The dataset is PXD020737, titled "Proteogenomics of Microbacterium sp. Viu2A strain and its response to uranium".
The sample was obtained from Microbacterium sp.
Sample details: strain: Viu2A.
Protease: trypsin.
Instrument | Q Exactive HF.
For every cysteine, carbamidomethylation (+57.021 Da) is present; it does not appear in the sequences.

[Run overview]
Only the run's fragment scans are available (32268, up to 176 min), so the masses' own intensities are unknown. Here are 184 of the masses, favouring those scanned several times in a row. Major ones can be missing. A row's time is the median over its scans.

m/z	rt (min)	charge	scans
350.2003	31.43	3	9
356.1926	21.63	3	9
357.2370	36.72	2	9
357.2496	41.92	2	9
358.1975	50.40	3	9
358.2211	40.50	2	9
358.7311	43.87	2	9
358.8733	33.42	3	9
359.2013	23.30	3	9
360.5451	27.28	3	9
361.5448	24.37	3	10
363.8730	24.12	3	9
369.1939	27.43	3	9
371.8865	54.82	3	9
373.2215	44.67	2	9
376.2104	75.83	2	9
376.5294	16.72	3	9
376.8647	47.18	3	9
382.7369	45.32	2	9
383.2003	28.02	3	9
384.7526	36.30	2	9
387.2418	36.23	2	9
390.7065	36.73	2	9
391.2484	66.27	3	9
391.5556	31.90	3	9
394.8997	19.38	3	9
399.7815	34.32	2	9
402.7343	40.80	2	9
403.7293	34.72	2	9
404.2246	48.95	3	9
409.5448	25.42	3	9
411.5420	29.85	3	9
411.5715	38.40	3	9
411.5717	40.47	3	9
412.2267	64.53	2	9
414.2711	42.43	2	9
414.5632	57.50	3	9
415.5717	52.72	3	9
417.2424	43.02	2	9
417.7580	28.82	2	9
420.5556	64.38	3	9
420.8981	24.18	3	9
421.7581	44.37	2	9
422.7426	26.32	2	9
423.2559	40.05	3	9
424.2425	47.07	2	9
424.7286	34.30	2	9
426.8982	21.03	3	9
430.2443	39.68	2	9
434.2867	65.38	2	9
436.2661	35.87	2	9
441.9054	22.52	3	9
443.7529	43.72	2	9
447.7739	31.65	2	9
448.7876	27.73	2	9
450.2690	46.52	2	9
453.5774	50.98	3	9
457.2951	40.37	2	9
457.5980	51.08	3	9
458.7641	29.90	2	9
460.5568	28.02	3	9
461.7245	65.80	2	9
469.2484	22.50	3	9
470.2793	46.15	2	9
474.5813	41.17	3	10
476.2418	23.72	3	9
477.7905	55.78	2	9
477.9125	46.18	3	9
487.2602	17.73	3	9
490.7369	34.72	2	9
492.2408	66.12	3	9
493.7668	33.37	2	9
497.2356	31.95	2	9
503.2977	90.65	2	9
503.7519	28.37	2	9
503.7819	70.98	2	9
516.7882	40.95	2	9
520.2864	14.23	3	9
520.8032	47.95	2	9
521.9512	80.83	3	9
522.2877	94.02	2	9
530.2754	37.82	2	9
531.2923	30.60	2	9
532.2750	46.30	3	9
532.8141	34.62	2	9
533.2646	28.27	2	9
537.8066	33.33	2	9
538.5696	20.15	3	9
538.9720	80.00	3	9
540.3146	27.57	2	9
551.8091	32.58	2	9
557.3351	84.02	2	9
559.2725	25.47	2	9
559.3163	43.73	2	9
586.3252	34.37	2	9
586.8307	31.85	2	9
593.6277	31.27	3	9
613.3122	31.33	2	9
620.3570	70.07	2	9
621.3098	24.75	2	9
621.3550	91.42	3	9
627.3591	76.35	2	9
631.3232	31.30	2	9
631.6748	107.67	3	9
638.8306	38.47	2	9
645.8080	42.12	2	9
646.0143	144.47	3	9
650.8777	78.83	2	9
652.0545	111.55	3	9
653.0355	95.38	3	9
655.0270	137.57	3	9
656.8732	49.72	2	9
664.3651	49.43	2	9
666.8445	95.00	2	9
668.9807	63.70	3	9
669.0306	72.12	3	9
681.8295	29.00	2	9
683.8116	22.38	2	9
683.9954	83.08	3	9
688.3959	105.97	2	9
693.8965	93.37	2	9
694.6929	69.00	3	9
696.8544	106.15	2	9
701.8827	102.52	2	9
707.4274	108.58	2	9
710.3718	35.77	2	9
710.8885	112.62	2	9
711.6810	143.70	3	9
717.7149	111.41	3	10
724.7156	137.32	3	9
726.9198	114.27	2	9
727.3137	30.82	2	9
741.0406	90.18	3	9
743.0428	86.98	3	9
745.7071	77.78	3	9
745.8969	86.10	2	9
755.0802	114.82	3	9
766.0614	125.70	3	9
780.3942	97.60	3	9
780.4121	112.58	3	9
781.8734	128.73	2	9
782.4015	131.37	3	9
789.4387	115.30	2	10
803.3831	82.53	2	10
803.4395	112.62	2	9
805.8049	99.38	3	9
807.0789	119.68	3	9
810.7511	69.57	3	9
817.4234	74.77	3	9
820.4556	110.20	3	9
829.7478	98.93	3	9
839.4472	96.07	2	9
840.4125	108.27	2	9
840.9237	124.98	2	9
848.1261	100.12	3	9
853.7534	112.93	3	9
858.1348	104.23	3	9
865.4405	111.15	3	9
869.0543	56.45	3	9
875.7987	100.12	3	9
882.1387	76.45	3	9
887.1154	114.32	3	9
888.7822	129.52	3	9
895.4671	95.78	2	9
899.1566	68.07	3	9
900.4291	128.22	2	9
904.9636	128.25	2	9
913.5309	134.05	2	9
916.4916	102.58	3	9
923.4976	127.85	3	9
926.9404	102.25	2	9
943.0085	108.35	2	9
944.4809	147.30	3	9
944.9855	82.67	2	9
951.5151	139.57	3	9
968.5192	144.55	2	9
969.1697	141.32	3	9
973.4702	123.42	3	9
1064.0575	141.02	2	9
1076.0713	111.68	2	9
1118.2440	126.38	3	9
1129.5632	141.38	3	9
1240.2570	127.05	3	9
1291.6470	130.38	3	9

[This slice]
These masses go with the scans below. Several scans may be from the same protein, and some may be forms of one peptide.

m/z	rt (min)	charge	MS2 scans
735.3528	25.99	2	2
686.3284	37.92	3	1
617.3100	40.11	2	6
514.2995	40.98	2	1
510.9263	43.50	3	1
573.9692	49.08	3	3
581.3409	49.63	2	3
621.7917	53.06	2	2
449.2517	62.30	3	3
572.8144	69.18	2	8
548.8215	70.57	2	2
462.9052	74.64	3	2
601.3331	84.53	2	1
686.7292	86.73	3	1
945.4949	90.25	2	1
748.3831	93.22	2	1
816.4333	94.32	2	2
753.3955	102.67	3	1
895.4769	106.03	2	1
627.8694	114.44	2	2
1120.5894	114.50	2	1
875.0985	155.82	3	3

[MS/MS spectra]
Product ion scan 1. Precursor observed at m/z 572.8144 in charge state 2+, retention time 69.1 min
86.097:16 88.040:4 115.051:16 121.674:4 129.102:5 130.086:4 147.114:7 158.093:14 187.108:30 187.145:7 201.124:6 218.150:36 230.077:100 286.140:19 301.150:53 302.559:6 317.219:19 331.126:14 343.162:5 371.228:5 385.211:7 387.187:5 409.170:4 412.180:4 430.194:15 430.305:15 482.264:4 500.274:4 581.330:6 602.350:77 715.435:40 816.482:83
Assigned peaks: 147.11 = y1, 218.15 = y2, 317.22 = y3, 430.31 = y4, 602.35 = y6, 715.44 = y7, 816.48 = y8, 115.05 = b2, 230.08 = b3, 430.19 = b5, 129.10 = y1-H2O, 130.09 = y1-NH3, 201.12 = y2-NH3, 412.18 = b5-H2O, 286.14 = IGD internal, 371.23 = VTIG internal, 385.21 = GDLV internal, 387.19 = TIGD internal, 86.10 = immonium L/I, 88.04 = immonium D
Potential peptides: {"GGDVTIGDLVAK": "very high"}

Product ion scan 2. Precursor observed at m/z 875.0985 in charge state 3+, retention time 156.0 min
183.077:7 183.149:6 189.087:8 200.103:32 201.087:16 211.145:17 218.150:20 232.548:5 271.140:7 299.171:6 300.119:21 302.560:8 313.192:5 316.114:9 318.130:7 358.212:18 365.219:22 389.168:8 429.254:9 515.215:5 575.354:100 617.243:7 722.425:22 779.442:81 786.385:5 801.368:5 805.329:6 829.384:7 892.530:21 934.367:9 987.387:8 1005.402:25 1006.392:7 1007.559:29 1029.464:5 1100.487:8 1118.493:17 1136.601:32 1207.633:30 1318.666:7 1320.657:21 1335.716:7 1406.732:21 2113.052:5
Assigned peaks: 218.15 = y2, 365.22 = y3, 575.35 = y5, 722.43 = y6, 779.44 = y7, 892.53 = y8, 1007.56 = y9, 1136.60 = y10, 1207.63 = y11, 1406.73 = y13, 189.09 = b2, 318.13 = b3, 389.17 = b4, 805.33 = b8, 934.37 = b9, 1005.40 = b10, 1118.49 = b11, 1318.67 = y12-NH3, 300.12 = b3-H2O, 987.39 = b10-H2O, 183.08 = EA-H2O internal, 183.15 = PL-CO internal, 200.10 = AQ internal, 201.09 = EA internal, 211.15 = PL internal, 271.14 = AQA internal, 299.17 = VAQ internal, 316.11 = AED internal, 358.21 = FPL internal, 429.25 = PLFA internal
Potential peptides: {"STEASDDVEALVAQAEDIGFPLFAK": "very high"}

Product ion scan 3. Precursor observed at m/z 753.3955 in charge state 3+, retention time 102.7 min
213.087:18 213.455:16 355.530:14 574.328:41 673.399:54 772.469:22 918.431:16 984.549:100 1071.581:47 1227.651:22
Assigned peaks: 574.33 = y5, 673.40 = y6, 772.47 = y7, 984.55 = y9, 1071.58 = y10, 918.43 = b10, 213.09 = PD internal
Potential peptides: {"LSGEAFGAGQLGVSPDVVSQIAR": "high"}

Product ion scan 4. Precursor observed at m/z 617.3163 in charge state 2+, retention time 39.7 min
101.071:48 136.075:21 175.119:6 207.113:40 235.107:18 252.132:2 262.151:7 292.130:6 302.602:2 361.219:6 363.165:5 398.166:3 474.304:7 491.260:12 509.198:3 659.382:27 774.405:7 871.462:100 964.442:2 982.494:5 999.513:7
Assigned peaks: 175.12 = y1, 262.15 = y2, 361.22 = y3, 474.30 = y4, 659.38 = y6, 774.41 = y7, 871.46 = y8, 999.51 = y9, 235.11 = b2, 363.17 = b3, 982.49 = y9-NH3, 491.26 = y9-H2O^2, 207.11 = a2, 292.13 = YQ internal, 398.17 = QPDG internal, 101.07 = immonium Q, 136.08 = immonium Y
Potential peptides: {"AYQPDGQLVSR": "very high"}

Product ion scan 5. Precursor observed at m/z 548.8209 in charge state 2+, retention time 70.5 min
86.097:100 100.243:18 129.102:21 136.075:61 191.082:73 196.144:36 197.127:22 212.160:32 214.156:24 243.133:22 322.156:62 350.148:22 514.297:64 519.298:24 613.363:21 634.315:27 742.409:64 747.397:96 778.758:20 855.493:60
Assigned peaks: 514.30 = y4, 613.36 = y5, 742.41 = y6, 855.49 = y7, 214.16 = a2, 86.10 = immonium L/I
Potential peptides: {"QIIEVPLER": "very high"}

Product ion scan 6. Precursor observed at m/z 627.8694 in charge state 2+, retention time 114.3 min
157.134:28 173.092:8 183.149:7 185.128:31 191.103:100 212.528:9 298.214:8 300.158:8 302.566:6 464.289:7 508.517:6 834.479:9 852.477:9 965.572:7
Assigned peaks: 191.10 = y2, 185.13 = b2, 298.21 = b3, 852.48 = b9, 965.57 = b10, 173.09 = y2-H2O, 834.48 = b9-H2O, 157.13 = a2, 300.16 = LGE internal
Potential peptides: {"ALLGEPIGTLVTA": "high"}

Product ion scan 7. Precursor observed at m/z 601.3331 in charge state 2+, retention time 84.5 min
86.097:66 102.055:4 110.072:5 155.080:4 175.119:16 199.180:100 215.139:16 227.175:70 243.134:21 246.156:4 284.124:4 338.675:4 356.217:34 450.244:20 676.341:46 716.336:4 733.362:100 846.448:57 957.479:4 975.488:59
Assigned peaks: 175.12 = y1, 246.16 = y2, 450.24 = y4, 676.34 = y6, 338.68 = y6^2, 733.36 = y7, 846.45 = y8, 975.49 = y9, 227.18 = b2, 356.22 = b3, 716.34 = y7-NH3, 957.48 = y9-H2O, 199.18 = a2, 155.08 = GP internal, 215.14 = LE-CO internal, 243.13 = LE internal, 284.12 = GPE internal, 86.10 = immonium L/I, 102.06 = immonium E
Potential peptides: {"LLELGPEGFAR": "very high"}

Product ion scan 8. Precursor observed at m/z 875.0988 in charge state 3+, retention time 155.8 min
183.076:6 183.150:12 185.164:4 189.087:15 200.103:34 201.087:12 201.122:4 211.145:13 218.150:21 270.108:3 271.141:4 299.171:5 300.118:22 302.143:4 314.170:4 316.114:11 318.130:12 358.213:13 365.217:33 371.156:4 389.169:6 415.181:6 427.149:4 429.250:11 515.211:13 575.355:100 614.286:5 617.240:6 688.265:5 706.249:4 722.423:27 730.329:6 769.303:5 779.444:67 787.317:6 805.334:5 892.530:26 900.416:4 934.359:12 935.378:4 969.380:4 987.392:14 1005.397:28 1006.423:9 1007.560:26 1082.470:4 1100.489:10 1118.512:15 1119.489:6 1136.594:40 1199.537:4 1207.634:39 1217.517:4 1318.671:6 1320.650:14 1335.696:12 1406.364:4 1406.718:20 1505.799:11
The same precursor as scan 2 and at about the same time. The peaks in common include that scan's y5, y6, y7, y8, y9, y10, y11 and y13.
Assigned peaks: 218.15 = y2, 365.22 = y3, 575.36 = y5, 722.42 = y6, 779.44 = y7, 892.53 = y8, 1007.56 = y9, 1136.59 = y10, 1207.63 = y11, 1335.70 = y12, 1406.72 = y13, 1505.80 = y14, 189.09 = b2, 318.13 = b3, 389.17 = b4, 706.25 = b7, 934.36 = b9, 1005.40 = b10, 201.12 = y2-NH3, 1318.67 = y12-NH3, 300.12 = b3-H2O, 371.16 = b4-H2O, 787.32 = b8-H2O, 987.39 = b10-H2O, 1100.49 = b11-H2O, 1199.54 = b12-H2O, 183.08 = EA-H2O internal, 183.15 = PL-CO internal, 200.10 = AQ internal, 201.09 = EA internal, 211.15 = PL internal, 271.14 = AQA internal, 299.17 = VAQ internal, 314.17 = EAL internal, 316.11 = AED internal, 358.21 = FPL internal, 415.18 = DVEA internal, 429.25 = PLFA internal
Potential peptides: {"STEASDDVEALVAQAEDIGFPLFAK": "very high"}

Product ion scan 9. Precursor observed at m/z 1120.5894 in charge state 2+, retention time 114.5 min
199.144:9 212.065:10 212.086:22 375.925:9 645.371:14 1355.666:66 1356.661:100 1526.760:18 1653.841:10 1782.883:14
Assigned peaks: 645.37 = y6, 1355.67 = y12, 1653.84 = y16, 199.14 = b2, 1356.66 = y12+i
Potential peptides: {"VVIFGAGAGLPYFSTDTVAAQR": "low"}

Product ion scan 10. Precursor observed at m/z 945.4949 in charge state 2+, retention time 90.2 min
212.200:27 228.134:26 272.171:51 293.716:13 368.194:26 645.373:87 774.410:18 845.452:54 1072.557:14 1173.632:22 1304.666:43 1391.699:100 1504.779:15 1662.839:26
Assigned peaks: 272.17 = y2, 645.37 = y5, 774.41 = y6, 845.45 = y7, 1173.63 = y10, 1304.67 = y11, 1391.70 = y12, 1504.78 = y13, 1662.84 = y15, 228.13 = b2, 368.19 = b4-H2O
Potential peptides: {"VQSAISMTQVAEPYIPR": "very high"}

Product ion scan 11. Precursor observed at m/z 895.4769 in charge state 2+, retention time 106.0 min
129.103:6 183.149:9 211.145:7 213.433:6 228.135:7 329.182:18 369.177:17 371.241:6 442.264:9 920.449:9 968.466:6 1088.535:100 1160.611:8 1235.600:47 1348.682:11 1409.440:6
Assigned peaks: 920.45 = y8, 1088.54 = y10, 1235.60 = y11, 1348.68 = y12, 228.14 = b2, 329.18 = b3, 442.26 = b4
Potential peptides: {"LNTLLFPAPTAEFAER": "high"}

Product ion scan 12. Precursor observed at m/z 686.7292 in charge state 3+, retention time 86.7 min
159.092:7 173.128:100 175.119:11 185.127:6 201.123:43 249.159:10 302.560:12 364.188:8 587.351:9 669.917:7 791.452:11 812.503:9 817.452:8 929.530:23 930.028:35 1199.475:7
Assigned peaks: 175.12 = y1, 812.50 = y8, 669.92 = y13^2, 791.45 = y15^2, 929.53 = y17^2, 201.12 = b2, 364.19 = b3, 173.13 = a2, 930.03 = y17^2+i
Potential peptides: {"TVYLQDGTLRVPVGATLVR": "high"}

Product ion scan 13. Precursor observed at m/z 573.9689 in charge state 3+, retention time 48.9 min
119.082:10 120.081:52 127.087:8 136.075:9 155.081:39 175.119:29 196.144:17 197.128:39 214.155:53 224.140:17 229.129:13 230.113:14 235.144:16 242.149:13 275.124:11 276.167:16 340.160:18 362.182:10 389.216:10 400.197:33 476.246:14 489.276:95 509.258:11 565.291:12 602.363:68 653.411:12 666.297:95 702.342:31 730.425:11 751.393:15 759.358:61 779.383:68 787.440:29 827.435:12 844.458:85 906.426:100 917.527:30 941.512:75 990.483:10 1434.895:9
Assigned peaks: 175.12 = y1, 489.28 = y4, 602.36 = y5, 730.43 = y6, 787.44 = y7, 844.46 = y8, 941.51 = y9, 400.20 = b3, 666.30 = b5, 779.38 = b6, 990.48 = b9, 827.44 = y8-NH3, 235.14 = a2, 127.09 = PG-CO internal, 155.08 = PG internal, 275.12 = HH internal, 340.16 = PGGQ internal, 136.08 = immonium Y
Potential peptides: {"VYHHEIPGGQLSNLR": "very high"}
Probably mixed in: QLFGPEAETR (2+), giving 242.15 = b2, 276.17 = y2, 389.22 = b3, 476.25 = y4, 702.34 = y6, 759.36 = y7, 906.43 = y8

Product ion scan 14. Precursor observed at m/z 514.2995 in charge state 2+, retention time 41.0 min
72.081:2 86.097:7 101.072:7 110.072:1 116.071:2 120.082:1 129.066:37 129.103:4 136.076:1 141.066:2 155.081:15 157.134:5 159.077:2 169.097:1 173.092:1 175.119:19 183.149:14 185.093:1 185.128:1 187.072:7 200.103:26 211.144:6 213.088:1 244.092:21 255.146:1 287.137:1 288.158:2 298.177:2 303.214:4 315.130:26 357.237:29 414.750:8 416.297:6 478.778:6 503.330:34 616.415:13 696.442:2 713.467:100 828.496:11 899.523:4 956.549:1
Assigned peaks: nothing assigned
Potential peptides: no peptide assigned

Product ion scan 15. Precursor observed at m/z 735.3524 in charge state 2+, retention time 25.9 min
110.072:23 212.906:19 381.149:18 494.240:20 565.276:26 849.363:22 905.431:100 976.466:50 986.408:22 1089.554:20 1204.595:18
Assigned peaks: 905.43 = y9, 976.47 = y10, 1089.55 = y11, 1204.60 = y12, 381.15 = b4, 494.24 = b5, 565.28 = b6, 110.07 = immonium H
Potential peptides: {"AGHDLAPSDVSSSAR": "high"}

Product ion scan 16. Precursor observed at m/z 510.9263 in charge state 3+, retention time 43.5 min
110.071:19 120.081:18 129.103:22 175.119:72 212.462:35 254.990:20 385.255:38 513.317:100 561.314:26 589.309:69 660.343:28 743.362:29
Assigned peaks: 175.12 = y1, 385.26 = y3, 513.32 = y5, 743.36 = y7, 589.31 = b5, 660.34 = b6, 561.31 = a5, 120.08 = immonium F
Potential peptides: {"ERGFVAQDDGAPLR": "high"}

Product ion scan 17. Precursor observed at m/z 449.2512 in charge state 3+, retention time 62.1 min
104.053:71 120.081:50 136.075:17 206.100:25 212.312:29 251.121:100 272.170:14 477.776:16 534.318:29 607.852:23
Assigned peaks: 272.17 = y2, 477.78 = y8^2, 534.32 = y9^2, 607.85 = y10^2, 251.12 = a2, 104.05 = immonium M, 120.08 = immonium F
Potential peptides: {"MFLEQAVVRPR": "high"}

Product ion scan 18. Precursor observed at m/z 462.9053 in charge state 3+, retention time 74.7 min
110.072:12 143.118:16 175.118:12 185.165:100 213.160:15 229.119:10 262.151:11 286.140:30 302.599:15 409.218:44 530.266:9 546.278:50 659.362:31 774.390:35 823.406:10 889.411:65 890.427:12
Assigned peaks: 175.12 = y1, 262.15 = y2, 409.22 = y3, 546.28 = y4, 659.36 = y5, 774.39 = y6, 889.41 = y7, 530.27 = y9^2, 213.16 = b2, 185.17 = a2, 229.12 = LD internal, 286.14 = LDG internal, 110.07 = immonium H
Potential peptides: {"VLDGIDDIHFSR": "very high"}

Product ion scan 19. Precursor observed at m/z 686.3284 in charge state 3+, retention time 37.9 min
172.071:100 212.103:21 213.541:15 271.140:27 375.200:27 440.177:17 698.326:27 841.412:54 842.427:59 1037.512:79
Assigned peaks: 375.20 = y3, 698.33 = y6, 1037.51 = y9, 172.07 = b2, 271.14 = b3, 440.18 = b5-NH3, 212.10 = PN internal
Potential peptides: {"NGVDAIYTADPNKHADAER": "high"}

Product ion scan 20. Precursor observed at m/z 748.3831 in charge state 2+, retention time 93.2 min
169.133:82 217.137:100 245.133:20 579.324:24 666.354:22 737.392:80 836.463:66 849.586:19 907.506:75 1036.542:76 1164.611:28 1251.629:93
Assigned peaks: 579.32 = y5, 666.35 = y6, 737.39 = y7, 836.46 = y8, 907.51 = y9, 1036.54 = y10, 1164.61 = y12, 1251.63 = y13, 245.13 = b2, 217.14 = a2
Potential peptides: {"LMSGAEAVASGLFSR": "very high"}

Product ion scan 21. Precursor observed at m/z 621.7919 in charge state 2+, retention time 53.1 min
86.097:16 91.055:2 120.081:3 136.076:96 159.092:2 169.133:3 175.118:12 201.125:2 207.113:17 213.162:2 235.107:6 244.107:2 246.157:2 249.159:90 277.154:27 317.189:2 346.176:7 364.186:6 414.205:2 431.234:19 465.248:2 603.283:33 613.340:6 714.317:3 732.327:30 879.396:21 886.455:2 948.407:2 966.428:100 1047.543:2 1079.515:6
Assigned peaks: 175.12 = y1, 246.16 = y2, 317.19 = y3, 431.23 = y4, 603.28 = y6, 732.33 = y7, 879.40 = y8, 966.43 = y9, 1079.52 = y10, 277.15 = b2, 364.19 = b3, 414.21 = y4-NH3, 714.32 = y7-H2O, 948.41 = y9-H2O, 346.18 = b3-H2O, 249.16 = a2, 201.13 = LS internal, 207.11 = SF-CO internal, 235.11 = SF internal, 86.10 = immonium L/I, 120.08 = immonium F, 136.08 = immonium Y
Potential peptides: {"YLSFEGDNAAR": "very high"}

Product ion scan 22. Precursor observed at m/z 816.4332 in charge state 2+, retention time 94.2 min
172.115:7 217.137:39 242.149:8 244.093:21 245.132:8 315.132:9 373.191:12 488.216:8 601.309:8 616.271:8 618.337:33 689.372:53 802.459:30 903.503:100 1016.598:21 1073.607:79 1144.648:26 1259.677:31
Assigned peaks: 618.34 = y6, 689.37 = y7, 802.46 = y8, 903.50 = y9, 1016.60 = y10, 1073.61 = y11, 1144.65 = y12, 1259.68 = y13, 245.13 = b2, 373.19 = b3, 488.22 = b4, 616.27 = b6, 601.31 = y6-NH3, 217.14 = a2, 242.15 = LQ internal, 244.09 = QD internal, 315.13 = QDA internal
Potential peptides: {"MLQDAGITIAPFAGAR": "very high"}

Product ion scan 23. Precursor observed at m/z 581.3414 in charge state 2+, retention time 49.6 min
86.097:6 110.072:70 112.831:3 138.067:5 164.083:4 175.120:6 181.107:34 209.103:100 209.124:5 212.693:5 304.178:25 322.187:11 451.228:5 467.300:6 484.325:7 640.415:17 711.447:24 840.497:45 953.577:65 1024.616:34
Assigned peaks: 175.12 = y1, 484.33 = y4, 640.42 = y6, 711.45 = y7, 840.50 = y8, 953.58 = y9, 1024.62 = y10, 209.10 = b2, 322.19 = b3, 451.23 = b4, 467.30 = y4-NH3, 304.18 = b3-H2O, 181.11 = a2, 86.10 = immonium L/I, 110.07 = immonium H
Potential peptides: {"HAIEAGVPVLR": "very high"}

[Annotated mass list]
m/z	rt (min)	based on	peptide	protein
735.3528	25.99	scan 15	AGHDLAPSDVSSSAR	PhoH-like protein (A0A4Y4B337)
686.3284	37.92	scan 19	NGVDAIYTADPNKHADAER	pyrH
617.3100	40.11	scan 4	AYQPDGQLVSR	pxpA
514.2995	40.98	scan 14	unknown	-
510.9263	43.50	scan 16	ERGFVAQDDGAPLR	anthranilate synthase (A0AAJ5SHN7)
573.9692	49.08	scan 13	VYHHEIPGGQLSNLR	Pyruvate carboxylase (A0AAD3X5Q4)
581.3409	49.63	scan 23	HAIEAGVPVLR	Pyruvate carboxylase (A0AAD3X5Q4)
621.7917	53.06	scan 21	YLSFEGDNAAR	tyrS
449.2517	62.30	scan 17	MFLEQAVVRPR	Pyruvate carboxylase (A0AAD3X5Q4)
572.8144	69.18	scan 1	GGDVTIGDLVAK	rplO
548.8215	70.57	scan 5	QIIEVPLER	menD
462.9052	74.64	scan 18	VLDGIDDIHFSR	PhoH-like protein (A0A4Y4B337)
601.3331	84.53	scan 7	LLELGPEGFAR	Pyruvate carboxylase (A0AAD3X5Q4)
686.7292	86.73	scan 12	TVYLQDGTLRVPVGATLVR	anthranilate synthase (A0AAJ5SHN7)
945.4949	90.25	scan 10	VQSAISMTQVAEPYIPR	pyrH
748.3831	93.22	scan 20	LMSGAEAVASGLFSR	Enoyl-CoA hydratase/isomerase family protein (A0AAJ6ASG0)
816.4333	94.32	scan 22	MLQDAGITIAPFAGAR	pxpA
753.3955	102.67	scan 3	LSGEAFGAGQLGVSPDVVSQIAR	pyrH
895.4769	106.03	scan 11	LNTLLFPAPTAEFAER	Pyruvate carboxylase (A0AAD3X5Q4)
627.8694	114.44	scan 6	ALLGEPIGTLVTA	pyrH
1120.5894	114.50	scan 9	VVIFGAGAGLPYFSTDTVAAQR (uncertain)	pyrH, if the peptide is right
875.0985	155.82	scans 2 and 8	STEASDDVEALVAQAEDIGFPLFAK	Pyruvate carboxylase (A0AAD3X5Q4)

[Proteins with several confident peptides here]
- Scans 2, 7, 8, 11, 13, 17 and 23: 6 peptides of Pyruvate carboxylase (F6W70_10440, A0AAD3X5Q4, Microbacterium maritypicum). These scans cover residues 123-158, 197-207, 511-521, 825-839 and 963-978 of its 1135 residues.
- Scans 3, 6, 10 and 19: 4 peptides of UMP kinase (pyrH, A0ACD4B1L8, Microbacterium maritypicum). These scans cover residues 14-36, 100-116, 162-180 and 226-238 of its 238 residues. Scan 9 may belong here too.
- Scans 4 and 22: 2 peptides of 5-oxoprolinase subunit A (pxpA, A0AAD3ZY45, Microbacterium maritypicum). These scans cover residues 170-180 and 240-255 of its 255 residues.
- Scans 12 and 16: 2 peptides of anthranilate synthase (PWF71_09905, A0AAJ5SHN7, Microbacterium maritypicum). These scans cover residues 66-79 and 340-358 of its 627 residues.
- Scans 15 and 18: 2 peptides of PhoH-like protein (F6W70_09560, A0A4Y4B337, Microbacterium maritypicum). These scans cover residues 85-99 and 296-307 of its 370 residues.